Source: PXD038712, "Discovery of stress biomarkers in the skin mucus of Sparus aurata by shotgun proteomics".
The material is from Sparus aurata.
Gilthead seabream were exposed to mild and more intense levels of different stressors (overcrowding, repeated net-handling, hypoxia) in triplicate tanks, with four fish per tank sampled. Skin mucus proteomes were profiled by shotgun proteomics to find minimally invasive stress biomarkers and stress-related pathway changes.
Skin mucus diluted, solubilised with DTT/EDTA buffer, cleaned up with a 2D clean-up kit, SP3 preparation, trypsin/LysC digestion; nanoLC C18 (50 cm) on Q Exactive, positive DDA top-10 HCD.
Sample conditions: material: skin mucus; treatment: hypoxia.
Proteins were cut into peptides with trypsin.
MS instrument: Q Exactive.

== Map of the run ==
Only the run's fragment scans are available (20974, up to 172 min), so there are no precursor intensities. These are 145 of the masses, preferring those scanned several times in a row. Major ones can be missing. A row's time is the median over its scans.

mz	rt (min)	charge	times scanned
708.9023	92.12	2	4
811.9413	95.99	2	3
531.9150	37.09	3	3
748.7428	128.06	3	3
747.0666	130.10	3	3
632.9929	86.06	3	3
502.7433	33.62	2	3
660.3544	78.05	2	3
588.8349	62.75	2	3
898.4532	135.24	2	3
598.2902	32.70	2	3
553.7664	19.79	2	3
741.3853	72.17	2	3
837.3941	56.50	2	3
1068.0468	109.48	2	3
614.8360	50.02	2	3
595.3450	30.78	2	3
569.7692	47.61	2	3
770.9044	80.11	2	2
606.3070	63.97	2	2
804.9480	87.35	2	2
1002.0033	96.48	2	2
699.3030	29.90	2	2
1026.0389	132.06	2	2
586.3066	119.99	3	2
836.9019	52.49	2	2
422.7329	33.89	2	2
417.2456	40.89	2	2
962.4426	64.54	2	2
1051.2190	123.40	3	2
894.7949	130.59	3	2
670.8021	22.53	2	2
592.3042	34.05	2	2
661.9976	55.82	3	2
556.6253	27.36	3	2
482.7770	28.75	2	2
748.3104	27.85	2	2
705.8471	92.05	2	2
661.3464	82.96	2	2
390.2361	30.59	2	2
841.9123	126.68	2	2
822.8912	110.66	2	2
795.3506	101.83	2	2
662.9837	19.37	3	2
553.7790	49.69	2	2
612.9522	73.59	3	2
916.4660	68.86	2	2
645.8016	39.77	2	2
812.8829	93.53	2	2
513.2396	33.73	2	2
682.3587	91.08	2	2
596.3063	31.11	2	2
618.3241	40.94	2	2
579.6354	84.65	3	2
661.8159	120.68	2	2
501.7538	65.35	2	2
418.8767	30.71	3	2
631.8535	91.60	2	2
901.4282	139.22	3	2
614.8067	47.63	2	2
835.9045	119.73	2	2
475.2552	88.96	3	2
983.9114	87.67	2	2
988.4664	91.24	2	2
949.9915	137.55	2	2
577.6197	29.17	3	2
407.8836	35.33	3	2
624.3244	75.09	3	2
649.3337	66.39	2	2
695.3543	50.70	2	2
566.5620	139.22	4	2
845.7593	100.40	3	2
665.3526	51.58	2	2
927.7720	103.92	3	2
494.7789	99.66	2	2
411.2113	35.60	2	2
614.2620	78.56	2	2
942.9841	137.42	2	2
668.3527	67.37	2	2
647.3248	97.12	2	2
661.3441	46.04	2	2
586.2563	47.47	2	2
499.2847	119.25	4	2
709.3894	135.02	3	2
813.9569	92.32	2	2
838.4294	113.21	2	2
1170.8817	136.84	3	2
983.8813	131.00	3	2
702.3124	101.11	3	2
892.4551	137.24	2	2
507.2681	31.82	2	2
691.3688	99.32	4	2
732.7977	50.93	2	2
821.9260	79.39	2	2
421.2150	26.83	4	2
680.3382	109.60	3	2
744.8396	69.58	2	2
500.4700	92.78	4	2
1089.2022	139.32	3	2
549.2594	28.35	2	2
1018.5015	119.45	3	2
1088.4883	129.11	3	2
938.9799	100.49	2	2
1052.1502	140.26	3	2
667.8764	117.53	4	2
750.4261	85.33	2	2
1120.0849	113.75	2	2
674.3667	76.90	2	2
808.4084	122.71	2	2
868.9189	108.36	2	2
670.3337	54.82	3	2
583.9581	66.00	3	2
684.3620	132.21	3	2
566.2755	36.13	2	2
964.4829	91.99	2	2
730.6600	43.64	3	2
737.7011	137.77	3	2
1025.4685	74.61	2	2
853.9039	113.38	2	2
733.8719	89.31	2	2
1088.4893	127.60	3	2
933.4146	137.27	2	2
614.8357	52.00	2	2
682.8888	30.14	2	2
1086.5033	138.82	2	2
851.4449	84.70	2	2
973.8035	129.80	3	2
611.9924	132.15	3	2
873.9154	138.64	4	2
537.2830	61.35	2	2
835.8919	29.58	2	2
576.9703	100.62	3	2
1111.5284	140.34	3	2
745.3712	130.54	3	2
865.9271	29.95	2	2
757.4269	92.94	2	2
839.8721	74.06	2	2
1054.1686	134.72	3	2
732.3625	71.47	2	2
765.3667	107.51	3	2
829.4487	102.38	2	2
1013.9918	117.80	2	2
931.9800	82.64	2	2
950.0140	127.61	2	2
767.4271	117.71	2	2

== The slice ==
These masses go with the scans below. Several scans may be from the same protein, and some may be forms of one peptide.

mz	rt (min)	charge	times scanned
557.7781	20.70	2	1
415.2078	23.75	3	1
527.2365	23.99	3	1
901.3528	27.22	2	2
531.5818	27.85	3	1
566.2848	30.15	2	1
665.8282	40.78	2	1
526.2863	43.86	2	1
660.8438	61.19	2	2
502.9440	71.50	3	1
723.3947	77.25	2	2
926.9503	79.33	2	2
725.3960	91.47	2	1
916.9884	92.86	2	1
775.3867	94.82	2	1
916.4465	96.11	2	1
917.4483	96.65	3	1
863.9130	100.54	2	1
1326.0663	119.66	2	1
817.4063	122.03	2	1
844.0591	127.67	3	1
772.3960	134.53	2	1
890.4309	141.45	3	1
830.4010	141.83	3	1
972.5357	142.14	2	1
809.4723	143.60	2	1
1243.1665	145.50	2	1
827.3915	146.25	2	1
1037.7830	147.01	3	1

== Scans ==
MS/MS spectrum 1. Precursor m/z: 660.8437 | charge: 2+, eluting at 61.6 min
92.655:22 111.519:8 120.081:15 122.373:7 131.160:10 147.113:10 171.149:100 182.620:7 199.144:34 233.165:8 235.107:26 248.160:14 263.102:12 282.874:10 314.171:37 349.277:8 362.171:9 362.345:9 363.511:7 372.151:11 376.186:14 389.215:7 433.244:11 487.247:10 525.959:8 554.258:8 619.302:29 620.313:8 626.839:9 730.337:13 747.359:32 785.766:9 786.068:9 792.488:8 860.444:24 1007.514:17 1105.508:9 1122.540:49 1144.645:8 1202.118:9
Interpretation: VVDFLQDQQTK
Certainty: 99%
Alternatives: none in contention
Labelled peaks:
y1	147.113
y2	248.160
y5	619.302
y6	747.359
y7	860.444
y8	1007.514
y9	1122.540
b2	199.144
b3	314.171
y4-NH3	487.247
y6-NH3	730.337
y9-NH3	1105.508
a2	171.149
int. DF-CO	235.107
int. DF	263.102
int. VDF	362.171
int. QDQ	372.151
int. DFL	376.186
int. FLQ	389.215
imm F	120.081

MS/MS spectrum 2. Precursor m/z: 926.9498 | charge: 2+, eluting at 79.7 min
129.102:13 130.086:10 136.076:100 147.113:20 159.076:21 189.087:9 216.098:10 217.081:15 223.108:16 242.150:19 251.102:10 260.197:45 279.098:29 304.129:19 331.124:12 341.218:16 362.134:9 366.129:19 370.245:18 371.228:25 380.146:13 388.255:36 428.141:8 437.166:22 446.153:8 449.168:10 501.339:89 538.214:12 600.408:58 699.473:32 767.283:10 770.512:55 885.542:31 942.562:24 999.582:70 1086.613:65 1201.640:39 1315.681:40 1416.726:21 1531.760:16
Interpretation: unknown

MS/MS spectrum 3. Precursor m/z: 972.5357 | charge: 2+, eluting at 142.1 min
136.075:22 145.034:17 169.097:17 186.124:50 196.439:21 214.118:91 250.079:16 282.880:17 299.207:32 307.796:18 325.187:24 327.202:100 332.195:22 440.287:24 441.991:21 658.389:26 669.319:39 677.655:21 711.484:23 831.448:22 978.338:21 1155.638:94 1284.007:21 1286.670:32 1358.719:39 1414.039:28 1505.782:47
Interpretation: NVLLFAMPNISQEIINK
Certainty: 90%
Alternatives: none in contention
Labelled peaks:
y7	831.448
y10	1155.638
y11	1286.670
b2	214.118
b3	327.202
b4	440.287
b6	658.389
a2	186.124
a3	299.207
int. PNI	325.187
int. LFA	332.195
int. PNISQE	669.319

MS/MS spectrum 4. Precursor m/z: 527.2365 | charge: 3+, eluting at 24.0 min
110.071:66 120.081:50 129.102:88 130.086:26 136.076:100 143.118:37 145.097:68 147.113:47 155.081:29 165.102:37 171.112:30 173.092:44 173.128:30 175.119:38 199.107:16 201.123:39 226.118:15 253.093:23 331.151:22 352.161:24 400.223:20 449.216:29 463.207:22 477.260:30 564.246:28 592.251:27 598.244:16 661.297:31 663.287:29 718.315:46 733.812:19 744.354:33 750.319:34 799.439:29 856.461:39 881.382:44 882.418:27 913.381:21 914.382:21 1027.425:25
Interpretation: LSVDHNYSAEQC(+57.02)R with an M+1 precursor
Certainty: 99%
Alternatives: none in contention
Labelled peaks:
y1	175.119
y3	463.207
y4	592.251
y5	663.287
y6	750.319
y7	913.381
y8	1027.425
b2	201.123
a2	173.128
int. VDH	352.161
imm H	110.071
imm Y	136.076
y7 M+1	914.382

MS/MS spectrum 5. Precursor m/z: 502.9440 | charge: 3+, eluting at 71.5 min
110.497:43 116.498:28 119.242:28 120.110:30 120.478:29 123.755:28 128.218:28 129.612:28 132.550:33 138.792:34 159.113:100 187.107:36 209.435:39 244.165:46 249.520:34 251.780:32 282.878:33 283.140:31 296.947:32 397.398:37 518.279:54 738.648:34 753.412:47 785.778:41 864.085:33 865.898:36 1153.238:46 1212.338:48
Interpretation: SVLATPGQLHAAWR
Certainty: 60%
Alternatives: something else - 40%
Labelled peaks:
y6	753.412
y9(2+)	518.279
b2	187.107
a2	159.113
int. PGQ	283.140

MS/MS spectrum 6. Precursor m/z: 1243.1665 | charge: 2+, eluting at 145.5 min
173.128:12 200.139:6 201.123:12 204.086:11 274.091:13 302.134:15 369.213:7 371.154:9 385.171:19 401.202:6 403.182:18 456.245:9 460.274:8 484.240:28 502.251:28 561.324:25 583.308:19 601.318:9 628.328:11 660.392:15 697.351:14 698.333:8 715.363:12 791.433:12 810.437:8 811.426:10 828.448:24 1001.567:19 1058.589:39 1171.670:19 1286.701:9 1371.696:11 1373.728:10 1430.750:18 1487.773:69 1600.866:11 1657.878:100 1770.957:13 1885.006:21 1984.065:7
Interpretation: SISDVVNIGIGGSDLGPLMVTEALK
Certainty: 99%
Alternatives: none in contention
Labelled peaks:
y4	460.274
y5	561.324
y6	660.392
y7	791.433
y9	1001.567
y10	1058.589
y11	1171.670
y12	1286.701
y13	1373.728
y14	1430.750
y15	1487.773
y16	1600.866
y17	1657.878
y18	1770.957
y19	1885.006
y20	1984.065
b2	201.123
b4	403.182
b5	502.251
b6	601.318
b7	715.363
b8	828.448
b4-H2O	385.171
b5-H2O	484.240
b6-H2O	583.308
b7-H2O	697.351
b7-NH3	698.333
b8-H2O	810.437
b8-NH3	811.426
a2	173.128
int. SDV	302.134
int. SDVV	401.202

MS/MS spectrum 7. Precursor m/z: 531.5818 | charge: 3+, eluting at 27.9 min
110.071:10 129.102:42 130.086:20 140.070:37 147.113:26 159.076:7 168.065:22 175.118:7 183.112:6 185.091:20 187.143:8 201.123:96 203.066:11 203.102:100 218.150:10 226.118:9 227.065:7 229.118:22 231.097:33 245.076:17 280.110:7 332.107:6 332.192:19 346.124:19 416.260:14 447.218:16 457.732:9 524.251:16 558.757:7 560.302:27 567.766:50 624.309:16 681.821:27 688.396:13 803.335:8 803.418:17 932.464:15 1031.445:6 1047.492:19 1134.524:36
Interpretation: TEDLSDEDKLDNAK
Certainty: 99%
Alternatives: none in contention
Labelled peaks:
y1	147.113
y2	218.150
y3	332.192
y4	447.218
y5	560.302
y6	688.396
y7	803.418
y8	932.464
y9	1047.492
y9(2+)	524.251
y10	1134.524
y10(2+)	567.766
y11(2+)	624.309
y12(2+)	681.821
b2	231.097
b3	346.124
y1-H2O	129.102
y1-NH3	130.086
y2-NH3	201.123
y8-H2O(2+)	457.732
y10-H2O(2+)	558.757
a2	203.102
int. SD	203.066
int. ED-H2O	227.065
int. DL	229.118
int. ED	245.076
int. SDE	332.107

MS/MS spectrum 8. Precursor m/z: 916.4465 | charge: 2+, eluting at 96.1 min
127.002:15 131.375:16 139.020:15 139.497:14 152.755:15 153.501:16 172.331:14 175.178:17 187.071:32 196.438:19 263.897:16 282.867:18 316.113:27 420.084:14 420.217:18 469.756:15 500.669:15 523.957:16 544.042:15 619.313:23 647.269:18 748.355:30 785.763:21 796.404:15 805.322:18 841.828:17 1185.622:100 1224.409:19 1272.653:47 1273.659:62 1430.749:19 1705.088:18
Interpretation: GEELMSPLNLEQASSAR
Certainty: 90%
Alternatives: none in contention
Labelled peaks:
y4	420.217
y6	619.313
y7	748.355
y11	1185.622
y12	1272.653
b2	187.071
b3	316.113
b6	647.269
y12 M+1	1273.659

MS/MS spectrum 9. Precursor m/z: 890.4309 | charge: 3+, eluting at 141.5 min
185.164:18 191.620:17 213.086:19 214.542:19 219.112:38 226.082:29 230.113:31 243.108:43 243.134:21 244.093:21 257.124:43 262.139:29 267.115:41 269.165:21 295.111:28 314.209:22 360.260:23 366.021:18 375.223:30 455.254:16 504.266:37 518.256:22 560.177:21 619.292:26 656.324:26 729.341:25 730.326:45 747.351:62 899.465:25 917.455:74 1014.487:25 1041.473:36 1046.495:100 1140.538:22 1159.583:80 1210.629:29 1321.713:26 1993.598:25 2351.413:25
Interpretation: YMTQQFELVNQQLEGIQDEIDK
Certainty: 99%
Alternatives: none in contention
Labelled peaks:
y2	262.139
y3	375.223
y4	504.266
y5	619.292
y6	747.351
y8	917.455
y9	1046.495
y10	1159.583
b2	295.111
b8	1041.473
b9	1140.538
y6-H2O	729.341
y6-NH3	730.326
a2	267.115
int. TQ	230.113
int. NQ	243.108
int. EL	243.134
int. QD	244.093
int. QQ	257.124

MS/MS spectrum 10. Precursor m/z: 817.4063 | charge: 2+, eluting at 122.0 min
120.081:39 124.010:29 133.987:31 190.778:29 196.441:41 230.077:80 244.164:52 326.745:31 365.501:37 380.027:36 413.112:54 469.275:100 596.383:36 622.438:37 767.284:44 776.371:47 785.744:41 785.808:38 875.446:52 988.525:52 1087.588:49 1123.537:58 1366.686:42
Interpretation: DNMSVVLVC(+57.02)FPGAPK
Certainty: 99%
Alternatives: none in contention
Labelled peaks:
y2	244.164
y5	469.275
y7	776.371
y8	875.446
y9	988.525
y10	1087.588
b2	230.077
imm F	120.081

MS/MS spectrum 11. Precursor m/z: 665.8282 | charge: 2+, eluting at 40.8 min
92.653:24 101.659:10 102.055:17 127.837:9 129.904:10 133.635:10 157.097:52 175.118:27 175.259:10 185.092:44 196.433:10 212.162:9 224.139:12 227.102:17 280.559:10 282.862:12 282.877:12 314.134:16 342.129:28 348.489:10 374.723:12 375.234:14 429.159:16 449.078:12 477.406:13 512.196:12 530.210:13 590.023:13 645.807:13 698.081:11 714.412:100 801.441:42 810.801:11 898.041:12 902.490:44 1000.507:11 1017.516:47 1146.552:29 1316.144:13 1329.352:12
Interpretation: SPEDTSPIETVR
Certainty: 99%
Alternatives: none in contention
Labelled peaks:
y1	175.118
y3	375.234
y6	714.412
y7	801.441
y8	902.490
y9	1017.516
y10	1146.552
b2	185.092
b3	314.134
b4	429.159
b5	530.210
b5-H2O	512.196
a2	157.097
int. PE	227.102
int. PED	342.129
imm E	102.055

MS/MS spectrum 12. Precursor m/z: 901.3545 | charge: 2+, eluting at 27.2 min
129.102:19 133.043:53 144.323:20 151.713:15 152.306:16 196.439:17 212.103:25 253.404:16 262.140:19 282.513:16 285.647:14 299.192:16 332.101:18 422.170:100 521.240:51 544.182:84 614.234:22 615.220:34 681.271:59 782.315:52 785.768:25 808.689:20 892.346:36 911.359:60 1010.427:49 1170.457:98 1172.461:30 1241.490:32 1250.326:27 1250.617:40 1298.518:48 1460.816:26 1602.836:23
Interpretation: QTC(+57.02)NGAC(+57.02)VETC(+57.02)VC(+57.02)DK
Certainty: 99%
Alternatives: none in contention
Labelled peaks:
y2	262.140
y3	422.170
y4	521.240
y5	681.271
y6	782.315
y7	911.359
y8	1010.427
y9	1170.457
y10	1241.490
y11	1298.518
y1-H2O	129.102
b2-H2O	212.103
b5-NH3	544.182
b6-H2O	614.234
b6-NH3	615.220
p-H2O(2+)	892.346
int. C(+57.02)NG	332.101
imm C(cam)	133.043

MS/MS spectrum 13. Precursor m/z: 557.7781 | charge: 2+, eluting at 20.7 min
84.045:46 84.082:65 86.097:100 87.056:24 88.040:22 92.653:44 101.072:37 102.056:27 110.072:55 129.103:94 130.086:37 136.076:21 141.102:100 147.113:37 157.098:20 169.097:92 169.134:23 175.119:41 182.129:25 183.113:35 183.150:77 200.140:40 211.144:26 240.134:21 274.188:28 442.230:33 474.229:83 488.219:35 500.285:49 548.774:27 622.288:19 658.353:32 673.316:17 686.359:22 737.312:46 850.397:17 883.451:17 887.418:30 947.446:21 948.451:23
Interpretation: QVNDSAPEVR
Certainty: 99%
Alternatives: none in contention
Labelled peaks:
y1	175.119
y2	274.188
y4	500.285
y6	658.353
y8	887.418
a1	101.072
a2	200.140
p-H2O(2+)	548.774
imm E-H2O	84.045
imm N	87.056
imm D	88.040
imm E	102.056

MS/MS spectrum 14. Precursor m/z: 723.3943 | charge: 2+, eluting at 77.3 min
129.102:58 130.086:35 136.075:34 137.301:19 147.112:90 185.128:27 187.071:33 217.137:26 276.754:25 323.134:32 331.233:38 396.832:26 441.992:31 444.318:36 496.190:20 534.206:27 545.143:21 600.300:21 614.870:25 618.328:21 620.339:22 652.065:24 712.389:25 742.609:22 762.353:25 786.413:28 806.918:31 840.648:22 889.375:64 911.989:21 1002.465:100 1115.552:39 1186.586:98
Interpretation: RDNTIEC(+57.02)IIAIK
Certainty: 99%
Alternatives: none in contention
Labelled peaks:
y1	147.112
y3	331.233
y4	444.318
b7	889.375
b8	1002.465
b9	1115.552
b10	1186.586
y1-H2O	129.102
y1-NH3	130.086
int. IA	185.128

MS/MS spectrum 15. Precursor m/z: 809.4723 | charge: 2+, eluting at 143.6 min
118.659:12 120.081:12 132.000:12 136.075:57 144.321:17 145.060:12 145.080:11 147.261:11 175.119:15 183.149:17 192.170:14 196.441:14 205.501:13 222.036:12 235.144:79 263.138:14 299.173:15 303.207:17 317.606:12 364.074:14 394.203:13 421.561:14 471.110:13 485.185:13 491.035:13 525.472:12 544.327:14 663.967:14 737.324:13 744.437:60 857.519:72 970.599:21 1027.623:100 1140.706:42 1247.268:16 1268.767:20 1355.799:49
Interpretation: YVSGALGILSLIQGAR
Certainty: 99%
Alternatives: none in contention
Labelled peaks:
y1	175.119
y7	744.437
y8	857.519
y9	970.599
y10	1027.623
y11	1140.706
y13	1268.767
y14	1355.799
b2	263.138
a2	235.144
int. SG	145.060
int. IQG	299.173
imm Y	136.075

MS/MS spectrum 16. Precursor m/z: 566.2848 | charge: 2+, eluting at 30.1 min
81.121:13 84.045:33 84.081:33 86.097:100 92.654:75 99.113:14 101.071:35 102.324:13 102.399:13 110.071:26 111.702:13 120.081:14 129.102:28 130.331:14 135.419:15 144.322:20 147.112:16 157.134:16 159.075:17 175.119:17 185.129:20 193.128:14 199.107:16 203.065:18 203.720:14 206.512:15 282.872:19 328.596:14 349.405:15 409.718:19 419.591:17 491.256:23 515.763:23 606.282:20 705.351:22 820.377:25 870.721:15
Interpretation: TPLDVDSTQR
Certainty: 99%
Alternatives: none in contention
Labelled peaks:
y1	175.119
y4	491.256
y5	606.282
y6	705.351
y7	820.377
y9(2+)	515.763
b2	199.107
imm Q-NH3	84.045
imm L/I	86.097
imm Q	101.071

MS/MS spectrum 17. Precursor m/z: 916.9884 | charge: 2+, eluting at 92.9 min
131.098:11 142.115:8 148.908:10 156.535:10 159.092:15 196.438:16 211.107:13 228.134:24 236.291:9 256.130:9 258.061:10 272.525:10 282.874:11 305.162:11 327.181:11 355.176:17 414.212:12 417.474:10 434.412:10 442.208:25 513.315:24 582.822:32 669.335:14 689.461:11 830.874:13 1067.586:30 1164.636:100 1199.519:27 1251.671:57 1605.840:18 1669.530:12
Interpretation: VQPAWSPPAGTEVPQLR
Certainty: 90%
Alternatives: none in contention
Labelled peaks:
y4	513.315
y10	1067.586
y11	1164.636
y11(2+)	582.822
y12	1251.671
y15	1605.840
b2	228.134
b6	669.335
b2-NH3	211.107
int. PAW	355.176
int. PAWS	442.208
imm W	159.092

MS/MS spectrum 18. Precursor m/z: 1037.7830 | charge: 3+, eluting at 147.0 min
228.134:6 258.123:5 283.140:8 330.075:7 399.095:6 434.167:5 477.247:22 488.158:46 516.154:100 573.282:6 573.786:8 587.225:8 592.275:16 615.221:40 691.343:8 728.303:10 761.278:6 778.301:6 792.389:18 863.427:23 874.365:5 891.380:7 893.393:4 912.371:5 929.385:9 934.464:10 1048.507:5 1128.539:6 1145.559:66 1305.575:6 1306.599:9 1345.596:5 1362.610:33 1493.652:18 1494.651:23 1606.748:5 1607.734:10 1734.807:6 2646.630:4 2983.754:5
Interpretation: C(+39.99)DAWVINSMTESGAIMGC(+57.02)PNAATVDGC(+57.02)LK
Certainty: 70%
Alternatives: something else - 30%
Labelled peaks:
y4	477.247
y5	592.275
y6	691.343
y7	792.389
y8	863.427
y9	934.464
y10	1048.507
y11	1145.559
y11(2+)	573.282
y13	1362.610
y14	1493.652
y15	1606.748
y17	1734.807
b3	330.075
b4	516.154
b5	615.221
b6	728.303
b8	929.385
y11-NH3	1128.539
y13-NH3	1345.596
a4	488.158
a5	587.225
int. IN	228.134
int. AW	258.123
int. PNA	283.140
int. NSMT	434.167
y11(2+) M+1	573.786
y14 M+1	1494.651

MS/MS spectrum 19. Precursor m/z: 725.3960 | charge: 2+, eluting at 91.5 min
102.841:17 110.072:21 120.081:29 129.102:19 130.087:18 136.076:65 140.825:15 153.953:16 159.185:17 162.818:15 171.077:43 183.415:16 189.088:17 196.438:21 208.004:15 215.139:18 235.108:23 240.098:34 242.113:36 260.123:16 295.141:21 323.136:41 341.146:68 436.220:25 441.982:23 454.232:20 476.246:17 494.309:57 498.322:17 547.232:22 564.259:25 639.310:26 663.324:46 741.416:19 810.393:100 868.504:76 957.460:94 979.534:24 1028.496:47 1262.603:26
Interpretation: (-17.03)-QQTLQGVAFPLHK
Certainty: 99%
Alternatives: none in contention
Labelled peaks:
y4	494.309
y8	868.504
b2	240.098
b3	341.146
b4	454.232
b6	639.310
y1-H2O	129.102
y1-NH3	130.087
y9-NH3	979.534
b3-H2O	323.136
b4-H2O	436.220
imm H	110.072
imm F	120.081

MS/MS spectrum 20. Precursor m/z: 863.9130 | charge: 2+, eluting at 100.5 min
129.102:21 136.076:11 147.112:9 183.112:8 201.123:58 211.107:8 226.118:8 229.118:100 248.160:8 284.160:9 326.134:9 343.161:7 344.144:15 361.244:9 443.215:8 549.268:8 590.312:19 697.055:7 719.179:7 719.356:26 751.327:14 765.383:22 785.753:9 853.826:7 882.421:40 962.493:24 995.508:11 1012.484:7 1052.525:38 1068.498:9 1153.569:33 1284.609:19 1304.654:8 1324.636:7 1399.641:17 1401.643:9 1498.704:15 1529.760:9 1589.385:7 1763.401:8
Interpretation: VEVDMTGLYENDLTK
Certainty: 99%
Alternatives: none in contention
Labelled peaks:
y1	147.112
y2	248.160
y3	361.244
y5	590.312
y6	719.356
y7	882.421
y8	995.508
y9	1052.525
y10	1153.569
y11	1284.609
y12	1399.641
y13	1498.704
b2	229.118
b4	443.215
y1-H2O	129.102
b2-H2O	211.107
a2	201.123
int. EVD-H2O	326.134
int. NDL	343.161
int. EVD	344.144
imm Y	136.076

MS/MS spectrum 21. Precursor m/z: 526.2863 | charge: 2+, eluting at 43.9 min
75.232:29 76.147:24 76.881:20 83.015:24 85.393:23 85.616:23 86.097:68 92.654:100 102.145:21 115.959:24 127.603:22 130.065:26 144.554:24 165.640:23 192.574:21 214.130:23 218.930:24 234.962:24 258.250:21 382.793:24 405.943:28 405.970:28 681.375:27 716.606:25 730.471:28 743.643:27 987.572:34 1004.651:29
Interpretation: not identified

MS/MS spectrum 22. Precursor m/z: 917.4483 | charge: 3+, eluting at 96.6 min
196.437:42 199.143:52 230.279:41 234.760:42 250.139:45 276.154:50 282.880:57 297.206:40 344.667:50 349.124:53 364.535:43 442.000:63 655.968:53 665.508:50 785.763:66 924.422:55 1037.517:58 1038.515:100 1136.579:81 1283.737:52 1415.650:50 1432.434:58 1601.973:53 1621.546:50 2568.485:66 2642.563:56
Interpretation: VVTNFNSAHDTNSNLVIEQYIDEK
Certainty: 90%
Alternatives: none in contention
Labelled peaks:
y2	276.154
y7	924.422
y8	1037.517
y9	1136.579
y18(2+)	1038.515
b2	199.143

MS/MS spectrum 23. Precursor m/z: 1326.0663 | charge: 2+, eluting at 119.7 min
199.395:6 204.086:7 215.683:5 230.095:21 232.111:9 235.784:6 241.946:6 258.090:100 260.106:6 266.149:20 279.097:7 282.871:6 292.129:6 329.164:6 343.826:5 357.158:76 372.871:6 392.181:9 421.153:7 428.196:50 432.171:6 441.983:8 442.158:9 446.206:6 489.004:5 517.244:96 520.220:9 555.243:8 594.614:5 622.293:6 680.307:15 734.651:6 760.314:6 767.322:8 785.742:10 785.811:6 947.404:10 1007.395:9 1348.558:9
Interpretation: IYDYYQTSDQAETEYTYPC(+57.02)VAA
Certainty: 90%
Alternatives: none in contention
Labelled peaks:
y5	517.244
y6	680.307
b3	392.181
b4	555.243
b7	947.404
b11	1348.558
int. PC(+57.02)V	357.158
int. YPC(+57.02)	421.153
int. PC(+57.02)VA	428.196
int. QTSD	432.171
int. YDY	442.158
int. YPC(+57.02)V	520.220

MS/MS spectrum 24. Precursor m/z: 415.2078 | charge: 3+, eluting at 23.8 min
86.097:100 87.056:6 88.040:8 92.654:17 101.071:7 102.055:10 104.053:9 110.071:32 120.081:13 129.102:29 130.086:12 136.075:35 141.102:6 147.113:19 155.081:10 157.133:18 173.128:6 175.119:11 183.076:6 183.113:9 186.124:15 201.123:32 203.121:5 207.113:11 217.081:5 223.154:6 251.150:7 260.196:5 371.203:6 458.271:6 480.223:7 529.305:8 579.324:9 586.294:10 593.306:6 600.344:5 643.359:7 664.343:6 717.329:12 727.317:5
Interpretation: EALNVMNTHSK
Certainty: 90%
Alternatives: none in contention
Labelled peaks:
y1	147.113
y3	371.203
y5	586.294
y6	717.329
y1-H2O	129.102
y1-NH3	130.086
b2-H2O	183.076
a1	102.055
imm L/I	86.097
imm N	87.056
imm M	104.053
imm H	110.071

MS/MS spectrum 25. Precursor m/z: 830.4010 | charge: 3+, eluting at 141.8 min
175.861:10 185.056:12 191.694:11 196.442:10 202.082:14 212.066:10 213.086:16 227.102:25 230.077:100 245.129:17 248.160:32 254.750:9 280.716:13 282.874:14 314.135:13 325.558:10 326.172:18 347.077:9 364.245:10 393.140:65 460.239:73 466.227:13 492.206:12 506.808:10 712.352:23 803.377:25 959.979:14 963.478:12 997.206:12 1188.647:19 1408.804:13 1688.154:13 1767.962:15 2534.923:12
Interpretation: DNYVPEVSALDQELIEVDPDTK
Certainty: 90%
Alternatives: none in contention
Labelled peaks:
y2	248.160
y4	460.239
y7	803.377
b2	230.077
b3	393.140
b4	492.206
b2-H2O	212.066
a2	202.082
int. DP	213.086
int. PE	227.102
int. PDT	314.135
int. VPE	326.172

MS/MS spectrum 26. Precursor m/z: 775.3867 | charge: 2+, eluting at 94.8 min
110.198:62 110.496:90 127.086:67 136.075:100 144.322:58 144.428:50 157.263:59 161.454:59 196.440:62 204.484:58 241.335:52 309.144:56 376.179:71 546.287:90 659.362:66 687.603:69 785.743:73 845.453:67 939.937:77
Interpretation: LGQDYQWIGLNDK
Certainty: 90%
Alternatives: none in contention
Labelled peaks:
y3	376.179
y5	546.287
y6	659.362
y7	845.453
imm Y	136.075

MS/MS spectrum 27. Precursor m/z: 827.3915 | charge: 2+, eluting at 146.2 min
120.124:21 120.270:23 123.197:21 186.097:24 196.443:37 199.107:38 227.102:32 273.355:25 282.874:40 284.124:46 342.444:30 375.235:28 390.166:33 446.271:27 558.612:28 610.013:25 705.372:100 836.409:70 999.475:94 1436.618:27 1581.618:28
Interpretation: (-17.03)-QFLGPEYMGAMASLR
Certainty: 90%
Alternatives: none in contention
Labelled peaks:
y3	375.235
y4	446.271
y7	705.372
y8	836.409
y9	999.475
int. GPE	284.124
int. PEY	390.166

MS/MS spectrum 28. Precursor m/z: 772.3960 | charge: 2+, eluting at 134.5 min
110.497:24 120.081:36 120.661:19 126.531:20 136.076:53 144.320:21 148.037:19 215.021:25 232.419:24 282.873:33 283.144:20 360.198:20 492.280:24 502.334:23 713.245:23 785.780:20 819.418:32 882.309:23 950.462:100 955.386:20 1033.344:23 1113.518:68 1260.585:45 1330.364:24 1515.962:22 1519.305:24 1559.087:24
Interpretation: IGLFYMDSDLITR
Certainty: 90%
Alternatives: none in contention
Labelled peaks:
y4	502.334
y7	819.418
y8	950.462
y9	1113.518
y10	1260.585
imm F	120.081
imm Y	136.076

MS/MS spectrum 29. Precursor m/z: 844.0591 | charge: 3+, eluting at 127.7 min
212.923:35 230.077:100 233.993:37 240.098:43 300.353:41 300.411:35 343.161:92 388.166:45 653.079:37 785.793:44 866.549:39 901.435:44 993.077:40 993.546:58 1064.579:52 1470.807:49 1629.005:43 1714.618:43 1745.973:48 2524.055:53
Interpretation: DNLMQQSFNMEQANYTIQNLK
Certainty: 60%
Alternatives: something else - 40%
Labelled peaks:
y8	993.546
y9	1064.579
b2	230.077
b3	343.161
int. MQQ	388.166

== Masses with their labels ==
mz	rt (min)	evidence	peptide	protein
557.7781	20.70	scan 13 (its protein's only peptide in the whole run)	QVNDSAPEVR	CKAP5 (rests on one peptide)
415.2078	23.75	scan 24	EALNVMNTHSK	SRP72
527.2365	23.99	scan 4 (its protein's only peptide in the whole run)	LSVDHNYSAEQC(+57.02)R with an M+1 precursor	Carboxylic ester hydrolase (A0A671U843) (rests on one peptide)
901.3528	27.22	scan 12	QTC(+57.02)NGAC(+57.02)VETC(+57.02)VC(+57.02)DK	FCGBP
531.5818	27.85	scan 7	TEDLSDEDKLDNAK	Plastin-3 (A0A671WPF7)
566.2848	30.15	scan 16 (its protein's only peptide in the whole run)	TPLDVDSTQR	Rho GTPase activating protein 12a (A0A671X3X5) (rests on one peptide)
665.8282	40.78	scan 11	SPEDTSPIETVR	a variant or close relative of Alpha-2-macroglobulin bait region domain-containing protein (A0A671UBV1)
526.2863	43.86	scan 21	unlabelled	-
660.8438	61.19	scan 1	VVDFLQDQQTK	Serotransferrin (F2YLA1)
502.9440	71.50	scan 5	SVLATPGQLHAAWR (uncertain)	Versican core protein (A0A671YAQ8), if the peptide is right
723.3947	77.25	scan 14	RDNTIEC(+57.02)IIAIK	Serotransferrin (F2YLA1)
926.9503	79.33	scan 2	unlabelled	-
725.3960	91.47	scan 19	(-17.03)-QQTLQGVAFPLHK	TWF1
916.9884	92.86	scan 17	VQPAWSPPAGTEVPQLR	CARS1
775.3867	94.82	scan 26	LGQDYQWIGLNDK	Versican core protein (A0A671YAQ8)
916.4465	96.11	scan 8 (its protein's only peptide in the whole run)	GEELMSPLNLEQASSAR	MYO1C (rests on one peptide)
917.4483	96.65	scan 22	VVTNFNSAHDTNSNLVIEQYIDEK	TGM2
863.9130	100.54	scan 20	VEVDMTGLYENDLTK	Plastin-3 (A0A671WPF7)
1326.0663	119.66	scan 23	IYDYYQTSDQAETEYTYPC(+57.02)VAA	a variant or close relative of Alpha-2-macroglobulin bait region domain-containing protein (A0A671UBV1)
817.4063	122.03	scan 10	DNMSVVLVC(+57.02)FPGAPK	ppm1bb
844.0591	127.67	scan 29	DNLMQQSFNMEQANYTIQNLK (uncertain)	CHMP5, if the peptide is right
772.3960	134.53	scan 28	IGLFYMDSDLITR	PSMD6
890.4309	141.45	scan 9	YMTQQFELVNQQLEGIQDEIDK	rpz5
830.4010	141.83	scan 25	DNYVPEVSALDQELIEVDPDTK	RPS17
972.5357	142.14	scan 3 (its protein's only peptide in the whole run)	NVLLFAMPNISQEIINK	IRG-type G domain-containing protein (A0A671U8Q7) (rests on one peptide)
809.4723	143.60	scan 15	YVSGALGILSLIQGAR	Nuclear GTPase SLIP-GC-like (A0A671Y5L5)
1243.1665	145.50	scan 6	SISDVVNIGIGGSDLGPLMVTEALK	GPI
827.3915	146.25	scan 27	(-17.03)-QFLGPEYMGAMASLR	Serotransferrin (F2YLA1)
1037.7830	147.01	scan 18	C(+39.99)DAWVINSMTESGAIMGC(+57.02)PNAATVDGC(+57.02)LK (uncertain)	Serotransferrin (F2YLA1), if the peptide is right

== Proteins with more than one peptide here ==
- Scans 1, 14 and 27: 3 peptides of Serotransferrin (Tf, F2YLA1). These scans cover residues 52-63, 604-614 and 655-669 of its 691 residues. Scan 18 may belong here too.
- Scans 7 and 20: 2 peptides of Plastin-3 (LOC115568982, A0A671WPF7). These scans cover residues 305-319 and 556-569 of its 612 residues.
- Scans 11 and 23: 2 peptides of Alpha-2-macroglobulin bait region domain-containing protein (LOC115568978, A0A671UBV1) or of its close relatives.